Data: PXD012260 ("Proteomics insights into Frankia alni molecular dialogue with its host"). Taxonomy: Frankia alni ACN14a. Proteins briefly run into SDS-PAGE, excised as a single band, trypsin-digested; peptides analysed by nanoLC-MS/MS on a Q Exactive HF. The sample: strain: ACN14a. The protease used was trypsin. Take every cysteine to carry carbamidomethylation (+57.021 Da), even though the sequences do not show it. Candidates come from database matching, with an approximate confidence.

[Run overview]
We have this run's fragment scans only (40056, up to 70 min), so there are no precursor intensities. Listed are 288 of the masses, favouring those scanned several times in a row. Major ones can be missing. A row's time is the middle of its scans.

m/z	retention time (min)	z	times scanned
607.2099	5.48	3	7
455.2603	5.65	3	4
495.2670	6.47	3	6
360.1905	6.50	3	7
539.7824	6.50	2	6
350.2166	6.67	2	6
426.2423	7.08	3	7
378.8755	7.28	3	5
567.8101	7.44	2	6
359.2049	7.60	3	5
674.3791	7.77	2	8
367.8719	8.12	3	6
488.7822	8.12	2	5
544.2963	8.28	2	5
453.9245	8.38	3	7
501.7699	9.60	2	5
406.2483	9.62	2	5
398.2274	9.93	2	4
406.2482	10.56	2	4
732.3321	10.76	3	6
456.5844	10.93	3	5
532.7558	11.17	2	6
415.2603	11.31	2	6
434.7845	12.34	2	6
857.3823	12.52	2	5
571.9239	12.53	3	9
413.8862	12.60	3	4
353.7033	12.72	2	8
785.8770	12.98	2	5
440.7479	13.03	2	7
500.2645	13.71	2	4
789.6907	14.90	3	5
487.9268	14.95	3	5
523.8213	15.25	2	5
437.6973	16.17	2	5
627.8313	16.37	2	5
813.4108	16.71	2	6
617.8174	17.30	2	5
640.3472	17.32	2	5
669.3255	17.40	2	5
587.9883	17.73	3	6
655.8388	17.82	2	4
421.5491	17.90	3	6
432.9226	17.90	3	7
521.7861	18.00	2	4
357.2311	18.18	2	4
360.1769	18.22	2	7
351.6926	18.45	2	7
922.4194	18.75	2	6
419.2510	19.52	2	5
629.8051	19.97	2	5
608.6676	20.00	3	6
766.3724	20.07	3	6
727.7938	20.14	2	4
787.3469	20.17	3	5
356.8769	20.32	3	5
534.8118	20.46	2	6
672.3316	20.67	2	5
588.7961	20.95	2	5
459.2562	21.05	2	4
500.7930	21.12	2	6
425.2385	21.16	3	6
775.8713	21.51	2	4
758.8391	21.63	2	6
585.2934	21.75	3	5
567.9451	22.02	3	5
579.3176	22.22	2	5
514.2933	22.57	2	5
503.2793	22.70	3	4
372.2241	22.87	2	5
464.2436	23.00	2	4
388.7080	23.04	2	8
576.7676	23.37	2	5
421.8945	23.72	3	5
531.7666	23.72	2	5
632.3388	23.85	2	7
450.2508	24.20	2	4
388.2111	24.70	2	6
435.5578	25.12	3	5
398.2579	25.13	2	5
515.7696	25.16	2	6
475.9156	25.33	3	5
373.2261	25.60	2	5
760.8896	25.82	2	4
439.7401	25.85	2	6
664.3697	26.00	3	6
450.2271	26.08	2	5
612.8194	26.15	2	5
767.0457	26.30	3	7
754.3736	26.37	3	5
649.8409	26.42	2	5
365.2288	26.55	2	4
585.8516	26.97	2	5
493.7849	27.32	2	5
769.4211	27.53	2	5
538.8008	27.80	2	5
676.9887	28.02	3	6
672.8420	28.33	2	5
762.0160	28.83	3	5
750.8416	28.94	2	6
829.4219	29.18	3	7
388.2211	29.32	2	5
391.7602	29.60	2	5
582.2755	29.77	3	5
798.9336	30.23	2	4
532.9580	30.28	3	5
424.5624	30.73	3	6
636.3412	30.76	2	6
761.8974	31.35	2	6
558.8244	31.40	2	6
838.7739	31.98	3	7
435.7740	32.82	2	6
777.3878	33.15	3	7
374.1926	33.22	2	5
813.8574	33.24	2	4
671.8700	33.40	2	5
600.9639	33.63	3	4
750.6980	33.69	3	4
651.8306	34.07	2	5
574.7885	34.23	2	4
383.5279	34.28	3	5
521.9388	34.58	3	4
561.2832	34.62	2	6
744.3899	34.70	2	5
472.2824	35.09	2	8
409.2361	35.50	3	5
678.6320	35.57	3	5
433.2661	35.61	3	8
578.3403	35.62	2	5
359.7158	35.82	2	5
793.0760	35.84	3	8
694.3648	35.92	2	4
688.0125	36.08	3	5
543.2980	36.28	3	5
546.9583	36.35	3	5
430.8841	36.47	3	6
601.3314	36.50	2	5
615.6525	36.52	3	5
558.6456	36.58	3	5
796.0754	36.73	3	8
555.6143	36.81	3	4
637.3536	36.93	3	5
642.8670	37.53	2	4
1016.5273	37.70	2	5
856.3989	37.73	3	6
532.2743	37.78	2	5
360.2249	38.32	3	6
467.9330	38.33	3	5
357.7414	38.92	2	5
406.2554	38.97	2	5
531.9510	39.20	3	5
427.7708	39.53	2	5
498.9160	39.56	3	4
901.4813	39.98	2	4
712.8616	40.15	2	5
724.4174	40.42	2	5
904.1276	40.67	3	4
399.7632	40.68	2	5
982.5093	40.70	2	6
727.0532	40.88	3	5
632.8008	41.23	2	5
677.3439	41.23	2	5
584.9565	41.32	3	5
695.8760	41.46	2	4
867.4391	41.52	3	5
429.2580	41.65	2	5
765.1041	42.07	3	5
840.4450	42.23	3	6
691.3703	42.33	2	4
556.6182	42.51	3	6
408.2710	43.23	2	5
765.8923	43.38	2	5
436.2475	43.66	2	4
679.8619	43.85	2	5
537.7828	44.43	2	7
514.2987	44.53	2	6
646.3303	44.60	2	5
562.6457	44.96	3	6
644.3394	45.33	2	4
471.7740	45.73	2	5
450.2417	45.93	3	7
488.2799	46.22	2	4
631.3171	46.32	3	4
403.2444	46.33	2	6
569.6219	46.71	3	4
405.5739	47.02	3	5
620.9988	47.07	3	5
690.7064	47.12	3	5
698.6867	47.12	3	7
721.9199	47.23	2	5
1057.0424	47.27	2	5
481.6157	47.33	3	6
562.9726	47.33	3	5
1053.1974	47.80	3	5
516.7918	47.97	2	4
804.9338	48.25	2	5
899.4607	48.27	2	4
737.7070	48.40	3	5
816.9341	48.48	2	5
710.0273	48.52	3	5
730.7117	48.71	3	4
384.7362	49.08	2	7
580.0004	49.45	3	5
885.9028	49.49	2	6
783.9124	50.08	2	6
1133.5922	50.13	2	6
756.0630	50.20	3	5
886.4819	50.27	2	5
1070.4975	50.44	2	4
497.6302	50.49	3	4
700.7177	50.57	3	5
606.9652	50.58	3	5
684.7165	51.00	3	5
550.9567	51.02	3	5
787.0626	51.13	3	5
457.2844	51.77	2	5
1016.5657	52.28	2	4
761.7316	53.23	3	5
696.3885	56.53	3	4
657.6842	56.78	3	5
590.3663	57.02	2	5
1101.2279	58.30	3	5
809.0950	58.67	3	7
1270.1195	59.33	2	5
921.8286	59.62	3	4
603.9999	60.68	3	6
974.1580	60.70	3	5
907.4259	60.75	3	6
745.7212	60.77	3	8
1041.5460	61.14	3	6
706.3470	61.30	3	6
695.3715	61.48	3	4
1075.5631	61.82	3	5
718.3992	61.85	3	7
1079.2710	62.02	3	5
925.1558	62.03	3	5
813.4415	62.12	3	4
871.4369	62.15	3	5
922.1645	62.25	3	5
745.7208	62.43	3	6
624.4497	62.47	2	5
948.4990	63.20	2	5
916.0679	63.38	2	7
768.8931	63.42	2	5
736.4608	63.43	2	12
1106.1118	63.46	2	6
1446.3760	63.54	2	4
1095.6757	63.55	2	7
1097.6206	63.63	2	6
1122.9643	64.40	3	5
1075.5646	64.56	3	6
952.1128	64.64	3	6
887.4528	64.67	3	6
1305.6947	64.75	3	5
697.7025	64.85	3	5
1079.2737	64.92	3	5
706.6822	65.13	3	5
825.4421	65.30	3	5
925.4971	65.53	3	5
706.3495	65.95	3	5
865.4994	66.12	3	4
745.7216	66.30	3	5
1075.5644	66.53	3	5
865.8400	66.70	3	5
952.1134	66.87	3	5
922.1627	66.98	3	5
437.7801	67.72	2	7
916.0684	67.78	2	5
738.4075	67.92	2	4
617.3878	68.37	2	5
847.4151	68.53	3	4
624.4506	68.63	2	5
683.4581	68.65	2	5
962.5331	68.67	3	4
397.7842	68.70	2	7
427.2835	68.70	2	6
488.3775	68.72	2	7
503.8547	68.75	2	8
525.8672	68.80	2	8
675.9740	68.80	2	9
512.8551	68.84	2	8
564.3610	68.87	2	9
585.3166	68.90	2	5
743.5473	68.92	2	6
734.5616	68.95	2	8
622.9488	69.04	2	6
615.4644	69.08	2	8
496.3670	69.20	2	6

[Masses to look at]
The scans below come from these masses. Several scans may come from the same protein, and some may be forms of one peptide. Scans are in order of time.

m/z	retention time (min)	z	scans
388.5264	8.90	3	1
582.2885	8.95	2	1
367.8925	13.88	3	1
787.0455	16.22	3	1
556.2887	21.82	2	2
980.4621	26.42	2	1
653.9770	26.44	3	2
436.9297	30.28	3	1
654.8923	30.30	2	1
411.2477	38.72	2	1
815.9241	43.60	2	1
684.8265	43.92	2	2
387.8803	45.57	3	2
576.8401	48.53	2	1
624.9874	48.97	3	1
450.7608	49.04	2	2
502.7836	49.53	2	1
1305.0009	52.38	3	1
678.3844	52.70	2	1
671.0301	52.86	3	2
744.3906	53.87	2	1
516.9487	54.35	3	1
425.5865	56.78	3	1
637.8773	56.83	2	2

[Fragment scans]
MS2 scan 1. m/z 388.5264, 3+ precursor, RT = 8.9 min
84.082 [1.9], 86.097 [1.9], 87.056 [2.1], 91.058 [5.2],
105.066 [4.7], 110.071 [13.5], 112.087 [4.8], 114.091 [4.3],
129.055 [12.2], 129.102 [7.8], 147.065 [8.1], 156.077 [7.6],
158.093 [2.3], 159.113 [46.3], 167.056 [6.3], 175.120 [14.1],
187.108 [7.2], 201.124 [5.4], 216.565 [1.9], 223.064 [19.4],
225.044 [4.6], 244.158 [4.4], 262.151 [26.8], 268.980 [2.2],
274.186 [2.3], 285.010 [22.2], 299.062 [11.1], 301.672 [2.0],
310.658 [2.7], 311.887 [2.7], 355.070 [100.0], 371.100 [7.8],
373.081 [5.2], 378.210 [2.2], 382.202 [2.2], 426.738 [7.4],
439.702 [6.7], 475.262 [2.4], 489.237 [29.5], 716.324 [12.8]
Annotation: 175.12 y(1), 262.15 y(2), 310.66 y(5)(2+), 439.70 y(7)(2+), 489.24 y(8)(2+), 187.11 b(2), 158.09 y(1)-NH3, 159.11 a(2), 112.09 immonium R-NH3
Assignment: SVVEESRDSR
P(correct): 0.99

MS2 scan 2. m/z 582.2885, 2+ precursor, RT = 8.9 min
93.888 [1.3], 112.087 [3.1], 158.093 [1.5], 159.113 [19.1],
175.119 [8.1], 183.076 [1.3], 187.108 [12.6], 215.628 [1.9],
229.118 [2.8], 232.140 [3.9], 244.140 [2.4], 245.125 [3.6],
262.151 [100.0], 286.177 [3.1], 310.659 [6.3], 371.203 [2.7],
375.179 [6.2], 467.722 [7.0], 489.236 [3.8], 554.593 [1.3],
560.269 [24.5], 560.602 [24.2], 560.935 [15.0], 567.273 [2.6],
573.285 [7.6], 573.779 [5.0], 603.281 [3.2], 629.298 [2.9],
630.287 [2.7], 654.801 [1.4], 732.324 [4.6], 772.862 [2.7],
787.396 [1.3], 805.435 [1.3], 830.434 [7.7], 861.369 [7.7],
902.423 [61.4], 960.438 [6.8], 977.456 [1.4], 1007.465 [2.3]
The same neutral mass as scan 1, at another charge and at about the same time. Shared peaks include scan 1's b(2), y(1), y(2), y(5)(2+) and y(8)(2+).
Annotation: 175.12 y(1), 262.15 y(2), 310.66 y(5)(2+), 375.18 y(6)(2+), 977.46 y(8), 489.24 y(8)(2+), 187.11 b(2), 286.18 b(3), 787.40 b(7), 902.42 b(8), 158.09 y(1)-NH3, 244.14 y(2)-H2O, 245.13 y(2)-NH3, 603.28 y(5)-NH3, 732.32 y(6)-NH3, 861.37 y(7)-NH3, 960.44 y(8)-NH3, 159.11 a(2), 573.29 prec-H2O(2+), 229.12 internal-VE, 112.09 immonium R-NH3
Assignment: SVVEESRDSR
P(correct): 0.99

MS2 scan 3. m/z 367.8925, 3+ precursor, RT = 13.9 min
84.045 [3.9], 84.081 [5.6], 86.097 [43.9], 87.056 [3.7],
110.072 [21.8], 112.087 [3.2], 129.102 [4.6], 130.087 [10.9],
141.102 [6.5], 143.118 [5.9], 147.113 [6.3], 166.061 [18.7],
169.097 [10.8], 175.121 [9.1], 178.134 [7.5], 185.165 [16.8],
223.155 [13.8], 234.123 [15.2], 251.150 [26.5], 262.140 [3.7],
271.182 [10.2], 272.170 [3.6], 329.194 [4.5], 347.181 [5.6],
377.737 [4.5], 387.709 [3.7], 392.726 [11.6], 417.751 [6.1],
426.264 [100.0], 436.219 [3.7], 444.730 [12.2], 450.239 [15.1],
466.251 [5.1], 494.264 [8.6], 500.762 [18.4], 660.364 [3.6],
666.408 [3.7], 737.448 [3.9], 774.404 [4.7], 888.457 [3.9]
Annotation: 175.12 y(1), 329.19 y(3), 377.74 y(7)(2+), 426.26 y(8)(2+), 251.15 b(2), 666.41 y(6)-NH3, 737.45 y(7)-NH3, 417.75 y(8)-NH3(2+), 223.16 a(2), 141.10 internal-PA-CO, 169.10 internal-PA, 86.10 immonium L/I, 110.07 immonium H, 112.09 immonium R-NH3
Assignment: LHPAVVRPGR
P(correct): 0.90

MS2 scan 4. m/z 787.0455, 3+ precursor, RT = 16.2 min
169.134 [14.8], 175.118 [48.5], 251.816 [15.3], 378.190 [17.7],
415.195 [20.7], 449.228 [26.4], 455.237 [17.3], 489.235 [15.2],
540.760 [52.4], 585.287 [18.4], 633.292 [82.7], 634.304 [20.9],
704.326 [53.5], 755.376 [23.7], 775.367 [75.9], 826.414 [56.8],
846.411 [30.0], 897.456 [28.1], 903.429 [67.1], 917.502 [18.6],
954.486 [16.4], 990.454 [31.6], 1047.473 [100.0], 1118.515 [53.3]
Annotation: 175.12 y(1), 489.24 y(5), 633.29 y(7), 704.33 y(8), 775.37 y(9), 846.41 y(10), 903.43 y(11), 990.45 y(12), 1047.47 y(13), 1118.52 y(14), 755.38 b(8), 378.19 b(8)(2+), 826.41 b(9), 897.46 b(10), 449.23 b(10)(2+), 954.49 b(11), 585.29 b(14)(2+), 415.20 y(4)-NH3, 540.76 b(13)-H2O(2+)
Assignment: RAVGDQGAAAGSGAAAGSGAAAGSGAADR at M+1
P(correct): 0.99

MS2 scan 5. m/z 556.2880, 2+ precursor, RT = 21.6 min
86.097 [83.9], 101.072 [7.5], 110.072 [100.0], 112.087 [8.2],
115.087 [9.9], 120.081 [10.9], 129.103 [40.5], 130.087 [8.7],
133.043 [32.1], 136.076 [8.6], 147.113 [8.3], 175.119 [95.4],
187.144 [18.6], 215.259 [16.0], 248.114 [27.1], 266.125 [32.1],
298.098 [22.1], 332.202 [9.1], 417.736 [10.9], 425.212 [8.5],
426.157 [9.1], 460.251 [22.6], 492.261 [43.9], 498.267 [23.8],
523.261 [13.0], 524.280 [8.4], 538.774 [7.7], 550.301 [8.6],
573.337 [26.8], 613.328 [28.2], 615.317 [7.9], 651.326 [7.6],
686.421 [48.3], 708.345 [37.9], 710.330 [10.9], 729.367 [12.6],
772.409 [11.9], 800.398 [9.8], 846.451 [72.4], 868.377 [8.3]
Annotation: 175.12 y(1), 460.25 y(4), 573.34 y(5), 686.42 y(6), 846.45 y(7), 492.26 y(8)(2+), 266.13 b(3), 426.16 b(4), 248.11 b(3)-H2O, 101.07 a(2), 298.10 internal-HC, 86.10 immonium L/I, 110.07 immonium H, 112.09 immonium R-NH3, 133.04 immonium C(cam)
Assignment: GAHCLIVADR
P(correct): 0.99

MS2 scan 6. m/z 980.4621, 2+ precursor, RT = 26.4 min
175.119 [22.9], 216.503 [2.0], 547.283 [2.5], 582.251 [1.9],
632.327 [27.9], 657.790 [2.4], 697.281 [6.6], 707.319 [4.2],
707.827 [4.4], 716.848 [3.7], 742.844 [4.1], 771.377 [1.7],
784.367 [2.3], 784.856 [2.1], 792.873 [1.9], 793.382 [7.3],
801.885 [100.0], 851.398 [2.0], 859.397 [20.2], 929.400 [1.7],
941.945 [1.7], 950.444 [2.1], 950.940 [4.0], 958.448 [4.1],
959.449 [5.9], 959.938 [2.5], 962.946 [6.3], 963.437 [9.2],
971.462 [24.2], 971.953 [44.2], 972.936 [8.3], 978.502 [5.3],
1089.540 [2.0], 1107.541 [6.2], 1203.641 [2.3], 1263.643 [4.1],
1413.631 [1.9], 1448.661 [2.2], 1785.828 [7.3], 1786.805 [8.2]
Annotation: 175.12 y(1), 547.28 y(5), 978.50 y(9), 1107.54 y(10), 1263.64 y(11), 632.33 y(11)(2+), 801.89 y(14)(2+), 859.40 y(15)(2+), 582.25 b(5), 697.28 b(6), 657.79 b(11)(2+), 1413.63 b(12), 707.32 b(12)(2+), 742.84 b(13)(2+), 1785.83 b(16), 1089.54 y(10)-H2O, 1448.66 y(13)-NH3, 792.87 y(14)-H2O(2+), 793.38 y(14)-NH3(2+), 784.37 b(14)-H2O(2+), 784.86 b(14)-NH3(2+), 971.46 prec-H2O(2+), 971.95 prec-NH3(2+), 707.83 b(12)(2+) isotope
Assignment: LEDHSDREAFNVATAER
P(correct): 0.99

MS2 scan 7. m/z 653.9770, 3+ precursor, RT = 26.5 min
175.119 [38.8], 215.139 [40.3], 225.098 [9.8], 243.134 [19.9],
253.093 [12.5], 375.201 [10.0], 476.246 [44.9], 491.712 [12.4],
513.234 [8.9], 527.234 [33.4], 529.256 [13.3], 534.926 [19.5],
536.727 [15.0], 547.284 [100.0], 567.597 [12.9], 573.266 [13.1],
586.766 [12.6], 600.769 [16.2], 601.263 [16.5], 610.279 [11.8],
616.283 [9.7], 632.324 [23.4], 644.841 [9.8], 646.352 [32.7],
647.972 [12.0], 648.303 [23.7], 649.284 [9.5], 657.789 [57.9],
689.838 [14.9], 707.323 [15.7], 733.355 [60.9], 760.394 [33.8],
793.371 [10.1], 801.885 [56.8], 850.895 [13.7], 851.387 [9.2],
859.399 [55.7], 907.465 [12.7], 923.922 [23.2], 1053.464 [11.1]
Same neutral mass as scan 6, at another charge and at about the same time. Recurring here: that scan's b(11)(2+), b(12)(2+), y(1), y(5), y(11)(2+), y(14)(2+) and y(15)(2+).
Annotation: 175.12 y(1), 375.20 y(3), 476.25 y(4), 547.28 y(5), 646.35 y(6), 760.39 y(7), 907.47 y(8), 632.32 y(11)(2+), 689.84 y(12)(2+), 733.36 y(13)(2+), 801.89 y(14)(2+), 534.93 y(14)(3+), 859.40 y(15)(2+), 573.27 y(15)(3+), 923.92 y(16)(2+), 616.28 y(16)(3+), 243.13 b(2), 491.71 b(8)(2+), 1053.46 b(9), 527.23 b(9)(2+), 600.77 b(10)(2+), 657.79 b(11)(2+), 707.32 b(12)(2+), 793.37 b(14)(2+), 215.14 a(2), 647.97 prec-H2O(3+), 648.30 prec-NH3(3+), 225.10 internal-HS, 253.09 internal-DH
Assignment: LEDHSDREAFNVATAER
P(correct): 0.99

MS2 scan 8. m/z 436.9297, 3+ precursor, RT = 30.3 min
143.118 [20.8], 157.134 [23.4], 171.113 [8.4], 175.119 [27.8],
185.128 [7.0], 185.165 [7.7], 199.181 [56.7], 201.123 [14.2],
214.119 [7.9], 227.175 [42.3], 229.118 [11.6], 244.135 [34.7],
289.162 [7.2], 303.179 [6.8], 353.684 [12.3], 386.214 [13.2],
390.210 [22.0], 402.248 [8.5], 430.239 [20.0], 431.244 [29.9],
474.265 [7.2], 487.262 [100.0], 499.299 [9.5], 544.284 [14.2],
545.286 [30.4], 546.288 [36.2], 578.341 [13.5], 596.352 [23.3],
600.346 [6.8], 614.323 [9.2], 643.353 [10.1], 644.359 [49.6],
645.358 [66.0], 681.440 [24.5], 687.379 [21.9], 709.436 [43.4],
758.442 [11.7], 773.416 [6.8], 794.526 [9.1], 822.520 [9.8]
Annotation: 175.12 y(1), 303.18 y(3), 390.21 y(4), 487.26 y(5), 244.14 y(5)(2+), 600.35 y(6), 596.35 b(6), 709.44 b(7), 822.52 b(8), 578.34 b(6)-H2O, 681.44 a(7), 794.53 a(8)
Assignment: LRPGATLLPSGAR
P(correct): 0.99

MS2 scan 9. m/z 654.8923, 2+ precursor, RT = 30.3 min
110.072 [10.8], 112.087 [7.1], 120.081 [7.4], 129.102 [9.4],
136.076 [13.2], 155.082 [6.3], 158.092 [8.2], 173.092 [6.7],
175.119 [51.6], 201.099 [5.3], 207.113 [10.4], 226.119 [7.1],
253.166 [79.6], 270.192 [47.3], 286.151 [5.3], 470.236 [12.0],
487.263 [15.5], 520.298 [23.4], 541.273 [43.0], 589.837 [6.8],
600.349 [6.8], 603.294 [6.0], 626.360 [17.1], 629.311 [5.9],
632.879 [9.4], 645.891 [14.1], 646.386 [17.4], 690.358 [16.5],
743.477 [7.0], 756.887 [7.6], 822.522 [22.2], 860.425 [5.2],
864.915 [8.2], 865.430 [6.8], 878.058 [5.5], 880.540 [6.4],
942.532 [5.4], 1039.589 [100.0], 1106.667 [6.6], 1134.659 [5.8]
The same neutral mass as scan 8, at another charge and at about the same time. Shared peaks include that scan's b(8), y(1), y(5) and y(6).
Annotation: 175.12 y(1), 487.26 y(5), 600.35 y(6), 942.53 y(10), 1039.59 y(11), 520.30 y(11)(2+), 270.19 b(2), 822.52 b(8), 1134.66 b(12), 158.09 y(1)-NH3, 286.15 y(3)-NH3, 470.24 y(5)-NH3, 589.84 y(12)-NH3(2+), 253.17 b(2)-NH3, 1106.67 a(12), 645.89 prec-H2O(2+), 646.39 prec-NH3(2+), 155.08 internal-PG, 173.09 internal-AT, 226.12 internal-PGA, 112.09 immonium R-NH3
Assignment: LRPGATLLPSGAR
P(correct): 0.90

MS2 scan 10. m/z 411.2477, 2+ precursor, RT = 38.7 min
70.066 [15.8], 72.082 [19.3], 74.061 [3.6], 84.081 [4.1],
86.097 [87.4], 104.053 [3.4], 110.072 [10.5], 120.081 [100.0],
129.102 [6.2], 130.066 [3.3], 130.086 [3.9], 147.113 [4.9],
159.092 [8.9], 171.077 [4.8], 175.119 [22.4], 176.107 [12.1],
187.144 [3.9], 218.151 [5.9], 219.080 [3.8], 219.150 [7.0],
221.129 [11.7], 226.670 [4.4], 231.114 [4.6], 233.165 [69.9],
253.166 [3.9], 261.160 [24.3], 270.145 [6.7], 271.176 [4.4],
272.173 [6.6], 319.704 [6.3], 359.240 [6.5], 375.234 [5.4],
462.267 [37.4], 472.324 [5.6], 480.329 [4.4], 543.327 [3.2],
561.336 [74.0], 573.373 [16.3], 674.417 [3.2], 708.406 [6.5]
Annotation: 175.12 y(1), 375.23 y(3), 462.27 y(4), 561.34 y(5), 708.41 y(6), 261.16 b(2), 271.18 y(2)-NH3, 543.33 y(5)-H2O, 233.17 a(2), 72.08 immonium V, 86.10 immonium L/I, 120.08 immonium F
Assignment: LFVSSLR
P(correct): 0.99

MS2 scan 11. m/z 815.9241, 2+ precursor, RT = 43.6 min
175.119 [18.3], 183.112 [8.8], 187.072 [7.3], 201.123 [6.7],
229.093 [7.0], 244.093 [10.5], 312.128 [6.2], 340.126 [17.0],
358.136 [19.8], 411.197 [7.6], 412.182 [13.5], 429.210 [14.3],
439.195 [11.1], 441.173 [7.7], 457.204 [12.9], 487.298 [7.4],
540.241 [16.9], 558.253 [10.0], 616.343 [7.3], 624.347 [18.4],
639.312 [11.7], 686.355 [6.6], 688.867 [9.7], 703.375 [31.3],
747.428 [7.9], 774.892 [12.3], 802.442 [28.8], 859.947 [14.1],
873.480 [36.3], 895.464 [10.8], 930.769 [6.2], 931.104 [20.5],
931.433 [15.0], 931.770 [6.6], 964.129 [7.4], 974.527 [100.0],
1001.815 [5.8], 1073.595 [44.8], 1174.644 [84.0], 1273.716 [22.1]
Annotation: 175.12 y(1), 487.30 y(4), 616.34 y(5), 703.38 y(6), 802.44 y(7), 873.48 y(8), 974.53 y(9), 1073.60 y(10), 1174.64 y(11), 1273.72 y(12), 229.09 b(4), 358.14 b(5), 457.20 b(6), 558.25 b(7), 340.13 b(5)-H2O, 439.20 b(6)-H2O, 540.24 b(7)-H2O, 639.31 b(8)-H2O, 429.21 a(6), 183.11 internal-VT-H2O, 187.07 internal-GE, 201.12 internal-VT, 244.09 internal-GGE
Assignment: GGGGEVTVTAVSEQLAR
P(correct): 0.99

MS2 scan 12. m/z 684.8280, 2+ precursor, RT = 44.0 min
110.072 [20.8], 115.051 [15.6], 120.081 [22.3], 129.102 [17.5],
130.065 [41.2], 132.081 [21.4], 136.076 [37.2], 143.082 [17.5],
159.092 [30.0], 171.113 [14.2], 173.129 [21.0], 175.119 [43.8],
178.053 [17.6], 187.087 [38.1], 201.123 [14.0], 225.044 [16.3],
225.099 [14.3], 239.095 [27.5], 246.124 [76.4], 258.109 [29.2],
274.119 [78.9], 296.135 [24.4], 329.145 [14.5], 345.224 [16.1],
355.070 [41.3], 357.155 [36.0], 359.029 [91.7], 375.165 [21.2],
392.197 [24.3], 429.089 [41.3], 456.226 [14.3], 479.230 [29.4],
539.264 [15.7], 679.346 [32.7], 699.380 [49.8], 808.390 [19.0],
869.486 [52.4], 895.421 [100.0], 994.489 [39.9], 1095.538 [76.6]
Annotation: 392.20 y(4), 479.23 y(5), 679.35 y(7), 808.39 y(8), 895.42 y(9), 994.49 y(10), 1095.54 y(11), 274.12 b(2), 375.17 b(3), 129.10 y(1)-H2O, 539.26 y(11)-H2O(2+), 357.16 b(3)-H2O, 456.23 b(4)-H2O, 246.12 a(2), 115.05 internal-GG, 173.13 internal-TV-CO, 201.12 internal-TV, 159.09 immonium W
Assignment: SWTVSESLSGGMK
P(correct): 0.99

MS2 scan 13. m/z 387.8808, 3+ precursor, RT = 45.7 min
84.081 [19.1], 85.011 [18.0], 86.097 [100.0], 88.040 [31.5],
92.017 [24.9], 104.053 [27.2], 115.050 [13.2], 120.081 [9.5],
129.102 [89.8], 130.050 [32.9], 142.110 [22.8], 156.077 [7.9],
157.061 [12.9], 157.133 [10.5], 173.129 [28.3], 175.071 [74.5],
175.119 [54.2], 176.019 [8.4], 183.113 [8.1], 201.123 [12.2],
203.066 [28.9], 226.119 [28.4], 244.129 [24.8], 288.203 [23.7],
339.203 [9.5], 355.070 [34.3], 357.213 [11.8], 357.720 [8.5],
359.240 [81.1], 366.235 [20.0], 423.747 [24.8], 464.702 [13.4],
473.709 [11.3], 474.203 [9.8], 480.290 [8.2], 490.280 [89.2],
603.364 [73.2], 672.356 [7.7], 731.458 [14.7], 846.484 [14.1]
Annotation: 175.12 y(1), 288.20 y(2), 359.24 y(3), 490.28 y(4), 603.36 y(5), 731.46 y(6), 366.24 y(6)(2+), 846.48 y(7), 423.75 y(7)(2+), 480.29 y(8)(2+), 203.07 b(2), 672.36 b(6), 357.72 y(6)-NH3(2+), 88.04 a(1), 175.07 a(2), 173.13 internal-SL-CO, 183.11 internal-SL-H2O, 201.12 internal-SL, 244.13 internal-DK, 357.21 internal-LDK, 84.08 immonium K-NH3, 86.10 immonium L/I, 104.05 immonium M
Assignment: DSLDKLMAIR
P(correct): 0.99

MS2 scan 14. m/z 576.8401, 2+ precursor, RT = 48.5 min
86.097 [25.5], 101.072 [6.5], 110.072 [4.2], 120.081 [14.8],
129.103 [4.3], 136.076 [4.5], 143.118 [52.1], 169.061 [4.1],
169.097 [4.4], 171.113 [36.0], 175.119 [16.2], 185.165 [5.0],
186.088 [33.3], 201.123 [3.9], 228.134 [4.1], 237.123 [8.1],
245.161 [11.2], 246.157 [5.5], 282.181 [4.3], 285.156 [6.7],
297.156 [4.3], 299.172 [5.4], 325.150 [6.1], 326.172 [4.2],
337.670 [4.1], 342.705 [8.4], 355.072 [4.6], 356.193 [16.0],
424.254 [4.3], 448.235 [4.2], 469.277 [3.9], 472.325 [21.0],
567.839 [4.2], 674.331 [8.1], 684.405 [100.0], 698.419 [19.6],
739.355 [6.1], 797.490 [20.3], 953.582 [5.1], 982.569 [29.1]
Annotation: 175.12 y(1), 246.16 y(2), 472.33 y(4), 684.41 y(6), 342.71 y(6)(2+), 797.49 y(7), 982.57 y(9), 171.11 b(2), 228.13 b(3), 356.19 b(4), 469.28 b(5), 143.12 a(2), 567.84 prec-H2O(2+), 186.09 internal-GQ, 285.16 internal-VGQ, 299.17 internal-GQI, 326.17 internal-IPD, 86.10 immonium L/I, 101.07 immonium Q
Assignment: AVGQIPDLIAR
P(correct): 0.99

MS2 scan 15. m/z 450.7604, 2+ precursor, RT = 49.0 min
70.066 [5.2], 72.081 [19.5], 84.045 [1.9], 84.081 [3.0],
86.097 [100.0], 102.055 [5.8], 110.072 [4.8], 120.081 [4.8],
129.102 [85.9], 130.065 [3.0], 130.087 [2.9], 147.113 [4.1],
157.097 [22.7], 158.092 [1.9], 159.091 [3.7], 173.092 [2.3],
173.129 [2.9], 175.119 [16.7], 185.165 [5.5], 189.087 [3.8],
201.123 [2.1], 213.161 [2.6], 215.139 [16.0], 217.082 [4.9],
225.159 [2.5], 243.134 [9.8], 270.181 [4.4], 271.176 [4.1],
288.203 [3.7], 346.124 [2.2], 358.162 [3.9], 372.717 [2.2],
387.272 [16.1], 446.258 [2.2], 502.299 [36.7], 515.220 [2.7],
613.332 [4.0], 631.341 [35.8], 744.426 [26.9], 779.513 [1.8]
Annotation: 175.12 y(1), 288.20 y(2), 387.27 y(3), 502.30 y(4), 631.34 y(5), 744.43 y(6), 372.72 y(6)(2+), 157.10 b(2), 270.18 b(3), 158.09 y(1)-NH3, 271.18 y(2)-NH3, 613.33 y(5)-H2O, 129.10 a(2), 185.17 internal-VL-CO, 213.16 internal-VL, 215.14 internal-LE-CO, 243.13 internal-LE, 358.16 internal-LED, 72.08 immonium V, 84.05 immonium E-H2O, 86.10 immonium L/I, 102.06 immonium E
Assignment: GVLEDVLR
P(correct): 0.99

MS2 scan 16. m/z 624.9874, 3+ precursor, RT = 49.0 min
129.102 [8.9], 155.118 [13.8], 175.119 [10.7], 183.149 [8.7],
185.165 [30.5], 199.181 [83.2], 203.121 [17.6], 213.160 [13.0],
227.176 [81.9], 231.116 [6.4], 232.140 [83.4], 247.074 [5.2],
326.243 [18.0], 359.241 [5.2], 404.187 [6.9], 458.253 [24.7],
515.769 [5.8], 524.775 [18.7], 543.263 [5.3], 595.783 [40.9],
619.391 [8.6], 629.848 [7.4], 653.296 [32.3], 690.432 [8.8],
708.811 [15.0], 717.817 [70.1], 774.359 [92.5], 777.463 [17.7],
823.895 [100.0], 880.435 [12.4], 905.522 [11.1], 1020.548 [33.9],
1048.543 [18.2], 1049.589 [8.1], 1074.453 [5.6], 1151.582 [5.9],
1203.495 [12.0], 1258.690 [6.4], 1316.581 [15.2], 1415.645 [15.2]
Annotation: 175.12 y(1), 232.14 y(2), 404.19 y(4), 458.25 y(8)(2+), 515.77 y(9)(2+), 595.78 y(10)(2+), 653.30 y(11)(2+), 717.82 y(12)(2+), 774.36 y(13)(2+), 823.90 y(14)(2+), 880.44 y(15)(2+), 227.18 b(2), 326.24 b(3), 543.26 y(5)-NH3, 708.81 y(12)-H2O(2+), 199.18 a(2), 185.17 internal-LV-CO, 213.16 internal-LV
Assignment: LLVIEDCDELIRGDGR
P(correct): 0.99
Further peaks fit a co-eluting peptide: VMDQSAFILAR (2+, m/z 625.83): 231.12 b(2), 359.24 y(3), 619.39 y(5), 690.43 y(6), 777.46 y(7), 905.52 y(8), 1020.55 y(9), 1151.58 y(10)

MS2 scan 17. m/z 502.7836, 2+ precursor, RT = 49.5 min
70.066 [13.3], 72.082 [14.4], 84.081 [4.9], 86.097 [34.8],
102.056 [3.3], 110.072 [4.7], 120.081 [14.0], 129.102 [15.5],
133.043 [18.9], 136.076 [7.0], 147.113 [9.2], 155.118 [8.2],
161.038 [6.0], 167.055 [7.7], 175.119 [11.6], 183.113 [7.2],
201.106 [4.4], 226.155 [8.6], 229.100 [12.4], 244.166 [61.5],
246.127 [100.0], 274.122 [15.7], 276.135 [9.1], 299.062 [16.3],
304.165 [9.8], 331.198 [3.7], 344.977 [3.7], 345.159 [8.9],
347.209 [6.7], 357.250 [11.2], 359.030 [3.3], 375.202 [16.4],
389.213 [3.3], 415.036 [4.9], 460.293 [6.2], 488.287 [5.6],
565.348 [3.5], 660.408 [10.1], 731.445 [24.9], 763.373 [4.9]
Annotation: 147.11 y(1), 244.17 y(2), 357.25 y(3), 660.41 y(6), 731.45 y(7), 274.12 b(2), 345.16 b(3), 129.10 y(1)-H2O, 226.16 y(2)-H2O, 133.04 a(1), 246.13 a(2), 276.14 internal-AGF, 304.17 internal-GFV, 375.20 internal-AGFV, 70.07 immonium P, 72.08 immonium V, 84.08 immonium K-NH3, 86.10 immonium L/I, 120.08 immonium F
Assignment: CLAGFVLPK
P(correct): 0.99

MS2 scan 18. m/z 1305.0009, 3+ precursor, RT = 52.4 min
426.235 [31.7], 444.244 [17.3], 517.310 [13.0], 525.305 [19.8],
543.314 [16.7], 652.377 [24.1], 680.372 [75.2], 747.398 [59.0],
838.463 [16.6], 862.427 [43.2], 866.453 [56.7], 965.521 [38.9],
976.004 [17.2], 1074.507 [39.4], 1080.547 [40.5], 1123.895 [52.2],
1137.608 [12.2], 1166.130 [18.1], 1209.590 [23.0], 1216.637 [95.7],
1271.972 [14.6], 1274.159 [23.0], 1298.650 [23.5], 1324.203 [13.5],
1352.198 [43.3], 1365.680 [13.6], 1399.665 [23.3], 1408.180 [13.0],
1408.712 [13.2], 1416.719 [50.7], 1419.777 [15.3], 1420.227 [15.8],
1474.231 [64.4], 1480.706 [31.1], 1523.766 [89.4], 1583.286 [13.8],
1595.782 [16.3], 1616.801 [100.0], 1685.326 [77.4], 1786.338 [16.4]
Annotation: 517.31 y(4), 747.40 y(6), 862.43 y(7), 1074.51 y(9), 1399.67 y(12), 1595.78 y(14), 976.00 y(17)(2+), 1137.61 y(20)(2+), 1166.13 y(21)(2+), 1216.64 y(22)(2+), 1274.16 y(23)(2+), 1352.20 y(25)(2+), 1416.72 y(26)(2+), 1474.23 y(27)(2+), 1523.77 y(28)(2+), 1616.80 y(29)(2+), 1685.33 y(30)(2+), 444.24 b(5), 543.31 b(6), 680.37 b(7), 866.45 b(8), 965.52 b(9), 1080.55 b(10), 1209.59 b(11), 1365.68 b(13), 1480.71 b(14), 1583.29 b(30)(2+), 426.24 b(5)-H2O, 525.31 b(6)-H2O, 652.38 a(7), 1298.65 prec-H2O(3+)
Assignment: VSGVTVHWVDEGVDTGPIIAQRPVPVEPDDTEQTLR at M+1
P(correct): 0.99

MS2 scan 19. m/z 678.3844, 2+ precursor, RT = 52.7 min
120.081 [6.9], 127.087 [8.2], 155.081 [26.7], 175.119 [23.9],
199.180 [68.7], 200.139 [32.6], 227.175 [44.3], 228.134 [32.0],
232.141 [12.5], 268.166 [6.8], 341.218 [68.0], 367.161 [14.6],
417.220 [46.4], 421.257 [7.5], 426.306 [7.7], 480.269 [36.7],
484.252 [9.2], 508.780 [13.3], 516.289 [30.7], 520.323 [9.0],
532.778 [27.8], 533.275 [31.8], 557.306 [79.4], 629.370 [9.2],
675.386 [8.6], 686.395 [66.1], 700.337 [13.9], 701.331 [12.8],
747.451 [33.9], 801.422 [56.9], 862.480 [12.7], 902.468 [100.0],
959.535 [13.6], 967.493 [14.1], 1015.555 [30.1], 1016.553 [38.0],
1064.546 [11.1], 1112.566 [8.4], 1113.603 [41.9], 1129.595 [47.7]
Annotation: 175.12 y(1), 232.14 y(2), 417.22 y(4), 516.29 y(5), 629.37 y(6), 686.40 y(7), 801.42 y(8), 902.47 y(9), 1015.56 y(10), 1129.60 y(11), 227.18 b(2), 341.22 b(3), 1112.57 y(11)-NH3, 199.18 a(2), 200.14 internal-LN-CO, 228.13 internal-LN
Assignment: LLNLTDGLVGQGR
P(correct): 0.99
Further peaks fit a co-eluting peptide: GAIPGPDGGLVFVR (2+, m/z 677.88): 421.26 y(3), 520.32 y(4), 747.45 y(7), 862.48 y(8), 959.54 y(9), 1016.55 y(10), 1113.60 y(11)

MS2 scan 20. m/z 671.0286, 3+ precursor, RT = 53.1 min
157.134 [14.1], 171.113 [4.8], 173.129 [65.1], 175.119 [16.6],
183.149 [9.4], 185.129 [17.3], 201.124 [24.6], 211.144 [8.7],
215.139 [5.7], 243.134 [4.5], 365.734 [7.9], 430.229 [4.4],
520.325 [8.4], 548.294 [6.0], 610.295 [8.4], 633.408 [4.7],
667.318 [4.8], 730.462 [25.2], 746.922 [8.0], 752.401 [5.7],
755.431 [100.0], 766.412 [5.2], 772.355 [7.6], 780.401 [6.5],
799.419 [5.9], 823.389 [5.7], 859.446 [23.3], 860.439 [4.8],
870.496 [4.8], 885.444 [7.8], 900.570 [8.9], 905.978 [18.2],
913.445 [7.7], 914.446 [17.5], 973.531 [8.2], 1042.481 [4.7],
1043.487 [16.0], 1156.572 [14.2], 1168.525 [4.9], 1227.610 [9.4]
Annotation: 175.12 y(1), 520.33 y(4), 633.41 y(5), 730.46 y(6), 365.73 y(6)(2+), 900.57 y(8), 755.43 y(14)(2+), 905.98 y(17)(2+), 201.12 b(2), 1168.53 b(12), 746.92 y(14)-NH3(2+), 860.44 b(17)-H2O(2+), 173.13 a(2), 157.13 internal-LA-CO, 171.11 internal-GL, 183.15 internal-LP-CO, 185.13 internal-LA, 211.14 internal-LP, 610.30 internal-PPRSGD
Assignment: SLADDPPRSGDGLPLVFVR
P(correct): 0.90

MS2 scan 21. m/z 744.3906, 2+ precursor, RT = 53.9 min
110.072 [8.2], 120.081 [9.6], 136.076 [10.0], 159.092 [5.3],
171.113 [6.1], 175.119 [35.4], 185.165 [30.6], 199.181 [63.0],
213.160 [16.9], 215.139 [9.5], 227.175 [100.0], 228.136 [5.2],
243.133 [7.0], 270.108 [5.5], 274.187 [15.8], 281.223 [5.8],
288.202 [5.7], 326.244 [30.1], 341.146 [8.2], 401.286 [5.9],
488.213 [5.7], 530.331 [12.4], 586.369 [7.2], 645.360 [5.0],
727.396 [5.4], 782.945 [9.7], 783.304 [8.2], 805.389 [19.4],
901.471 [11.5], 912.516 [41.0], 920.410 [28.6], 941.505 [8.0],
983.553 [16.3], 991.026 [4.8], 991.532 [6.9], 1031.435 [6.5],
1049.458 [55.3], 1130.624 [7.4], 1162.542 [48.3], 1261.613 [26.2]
Compared with scan 16, the neutral mass is about 385.17 Da lighter. Recurring here: that scan's b(2), b(3) and y(1).
Annotation: 175.12 y(1), 288.20 y(2), 401.29 y(3), 530.33 y(4), 645.36 y(5), 805.39 y(6), 920.41 y(7), 1049.46 y(8), 1162.54 y(9), 1261.61 y(10), 227.18 b(2), 326.24 b(3), 199.18 a(2), 185.17 internal-LV-CO, 213.16 internal-LV, 215.14 internal-IE-CO, 243.13 internal-IE
Assignment: LLVIEDCDELIR
P(correct): 0.99

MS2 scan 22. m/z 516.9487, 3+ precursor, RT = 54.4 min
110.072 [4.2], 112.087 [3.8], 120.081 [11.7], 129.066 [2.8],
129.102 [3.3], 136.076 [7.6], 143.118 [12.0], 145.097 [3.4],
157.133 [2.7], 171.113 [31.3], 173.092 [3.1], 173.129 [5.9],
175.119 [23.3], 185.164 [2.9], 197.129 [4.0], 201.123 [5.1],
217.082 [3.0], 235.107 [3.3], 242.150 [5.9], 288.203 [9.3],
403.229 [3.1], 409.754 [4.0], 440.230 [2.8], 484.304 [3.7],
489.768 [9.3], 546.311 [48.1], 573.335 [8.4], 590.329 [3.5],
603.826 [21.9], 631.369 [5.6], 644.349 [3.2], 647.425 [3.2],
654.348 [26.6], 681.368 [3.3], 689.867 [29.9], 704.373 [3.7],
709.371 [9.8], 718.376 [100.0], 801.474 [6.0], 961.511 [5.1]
Annotation: 175.12 y(1), 409.75 y(7)(2+), 489.77 y(8)(2+), 546.31 y(9)(2+), 603.83 y(10)(2+), 654.35 y(11)(2+), 689.87 y(12)(2+), 718.38 y(13)(2+), 171.11 b(2), 242.15 b(3), 484.30 y(4)-NH3, 631.37 y(5)-NH3, 801.47 y(7)-NH3, 961.51 y(8)-NH3, 709.37 y(13)-H2O(2+), 143.12 a(2), 129.07 internal-GA, 145.10 internal-AT-CO, 173.09 internal-AT, 217.08 internal-TD, 112.09 immonium R-NH3, 120.08 immonium F
Assignment: LGATDLCGLFGLRR
P(correct): 0.99
Further peaks fit a co-eluting peptide: VLHLLAAEMGIDLR (3+, m/z 517.63): 288.20 y(2), 403.23 y(3), 573.34 y(5), 647.43 b(6), 704.37 y(6)

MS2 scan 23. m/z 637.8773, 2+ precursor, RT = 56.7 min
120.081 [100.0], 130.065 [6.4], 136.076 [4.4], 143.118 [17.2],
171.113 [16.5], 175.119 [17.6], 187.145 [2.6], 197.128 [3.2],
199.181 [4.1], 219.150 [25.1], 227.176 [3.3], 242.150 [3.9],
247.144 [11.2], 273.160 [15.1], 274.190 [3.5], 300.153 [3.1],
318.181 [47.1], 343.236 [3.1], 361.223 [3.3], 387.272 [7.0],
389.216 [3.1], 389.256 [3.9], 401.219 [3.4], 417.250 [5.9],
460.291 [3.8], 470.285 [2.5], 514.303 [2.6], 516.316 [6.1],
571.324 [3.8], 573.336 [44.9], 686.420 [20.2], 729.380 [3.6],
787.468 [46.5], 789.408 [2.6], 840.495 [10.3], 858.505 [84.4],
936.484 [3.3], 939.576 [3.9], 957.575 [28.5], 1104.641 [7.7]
Annotation: 175.12 y(1), 274.19 y(2), 387.27 y(3), 516.32 y(4), 573.34 y(5), 686.42 y(6), 787.47 y(7), 858.51 y(8), 957.58 y(9), 1104.64 y(10), 171.11 b(2), 318.18 b(3), 417.25 b(4), 840.50 y(8)-H2O, 571.32 b(6)-H2O, 143.12 a(2), 389.26 a(4), 219.15 internal-FV-CO, 247.14 internal-FV, 120.08 immonium F
Assignment: GLFVATIGEIVR
P(correct): 0.99

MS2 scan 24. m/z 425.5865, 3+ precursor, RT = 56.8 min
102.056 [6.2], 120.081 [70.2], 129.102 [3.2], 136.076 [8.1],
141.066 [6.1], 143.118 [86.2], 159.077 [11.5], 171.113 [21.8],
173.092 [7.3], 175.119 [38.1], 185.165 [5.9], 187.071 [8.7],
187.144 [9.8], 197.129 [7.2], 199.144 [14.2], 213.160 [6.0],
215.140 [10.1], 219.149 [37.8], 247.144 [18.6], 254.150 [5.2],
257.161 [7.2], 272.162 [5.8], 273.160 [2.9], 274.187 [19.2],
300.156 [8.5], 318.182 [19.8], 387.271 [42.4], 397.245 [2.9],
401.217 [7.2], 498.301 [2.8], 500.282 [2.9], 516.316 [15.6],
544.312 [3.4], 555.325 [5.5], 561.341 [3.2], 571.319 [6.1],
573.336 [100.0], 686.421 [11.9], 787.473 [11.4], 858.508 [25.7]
The same neutral mass as scan 23, in a different charge state and at about the same time. The peaks in common include scan 23's y(1), y(2), y(3), y(4), y(5), y(6), y(7) and y(8).
Annotation: 175.12 y(1), 274.19 y(2), 387.27 y(3), 516.32 y(4), 573.34 y(5), 686.42 y(6), 787.47 y(7), 858.51 y(8), 171.11 b(2), 318.18 b(3), 257.16 y(2)-NH3, 498.30 y(4)-H2O, 555.33 y(5)-H2O, 544.31 y(10)-NH3(2+), 571.32 b(6)-H2O, 143.12 a(2), 159.08 internal-GE-CO, 173.09 internal-AT, 185.17 internal-IV-CO, 187.07 internal-GE, 187.14 internal-TI-CO, 197.13 internal-TI-H2O, 213.16 internal-IV, 215.14 internal-TI, 219.15 internal-FV-CO, 247.14 internal-FV, 254.15 internal-VAT-H2O, 272.16 internal-VAT, 300.16 internal-IGE, 102.06 immonium E, 120.08 immonium F
Assignment: GLFVATIGEIVR
P(correct): 0.99

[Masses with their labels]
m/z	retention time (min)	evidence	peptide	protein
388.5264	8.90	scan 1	SVVEESRDSR	ATPase (Q0RN99)
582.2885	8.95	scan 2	SVVEESRDSR	ATPase (Q0RN99)
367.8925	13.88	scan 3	LHPAVVRPGR	ATPase (Q0RN99)
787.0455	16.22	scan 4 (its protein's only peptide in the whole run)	RAVGDQGAAAGSGAAAGSGAAAGSGAADR at M+1	Uncharacterized protein (Q0RNC0) (rests on one peptide)
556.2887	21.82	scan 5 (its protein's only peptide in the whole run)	GAHCLIVADR	Uncharacterized protein (Q0RNC0) (rests on one peptide)
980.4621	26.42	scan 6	LEDHSDREAFNVATAER	purN
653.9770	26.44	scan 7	LEDHSDREAFNVATAER	purN
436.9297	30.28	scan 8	LRPGATLLPSGAR	ATPase (Q0RN99)
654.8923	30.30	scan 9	LRPGATLLPSGAR	ATPase (Q0RN99)
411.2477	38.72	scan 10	LFVSSLR	ATP/GTP-binding protein (Q0RDF4)
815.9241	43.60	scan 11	GGGGEVTVTAVSEQLAR	ATPase (Q0RN99)
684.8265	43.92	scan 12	SWTVSESLSGGMK	ATPase (Q0RN99)
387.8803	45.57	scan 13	DSLDKLMAIR	ATPase (Q0RN99)
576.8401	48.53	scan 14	AVGQIPDLIAR	ATP/GTP-binding protein (Q0RDF4)
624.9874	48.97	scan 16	LLVIEDCDELIRGDGR	ATPase (Q0RN99)
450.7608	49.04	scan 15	GVLEDVLR	ATPase (Q0RN99)
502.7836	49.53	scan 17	CLAGFVLPK	ATP/GTP-binding protein (Q0RDF4)
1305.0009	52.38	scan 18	VSGVTVHWVDEGVDTGPIIAQRPVPVEPDDTEQTLR at M+1	purN
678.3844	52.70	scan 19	LLNLTDGLVGQGR	ATPase (Q0RN99)
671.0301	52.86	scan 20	SLADDPPRSGDGLPLVFVR	ATP/GTP-binding protein (Q0RDF4)
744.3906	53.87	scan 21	LLVIEDCDELIR	ATPase (Q0RN99)
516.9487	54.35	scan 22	LGATDLCGLFGLRR	ATP/GTP-binding protein (Q0RDF4)
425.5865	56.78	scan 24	GLFVATIGEIVR	purN
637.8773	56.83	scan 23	GLFVATIGEIVR	purN

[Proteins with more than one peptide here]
- Scans 1, 2, 3, 8, 9, 11, 12, 13, 15, 16, 19 and 21: 10 peptides of ATPase (FRAAL2341, Q0RN99). These scans cover residues 13-25, 66-78, 82-91, 107-131, 181-190, 312-327, 337-349 and 364-373 of its 430 residues.
- Scans 4 and 5: 2 peptides of Uncharacterized protein (FRAAL2320, Q0RNC0). These scans cover residues 140-149 and 289-317 of its 680 residues.
- Scans 6, 7, 18, 23 and 24: 3 peptides of Phosphoribosylglycinamide formyltransferase (purN, Q0RRJ5). These scans cover residues 60-76, 131-166 and 175-186 of its 223 residues.
- Scans 10, 14, 17, 20 and 22: 5 peptides of ATP/GTP-binding protein (FRAAL5890, Q0RDF4). These scans cover residues 90-108, 111-121, 129-137, 201-214 and 259-265 of its 402 residues.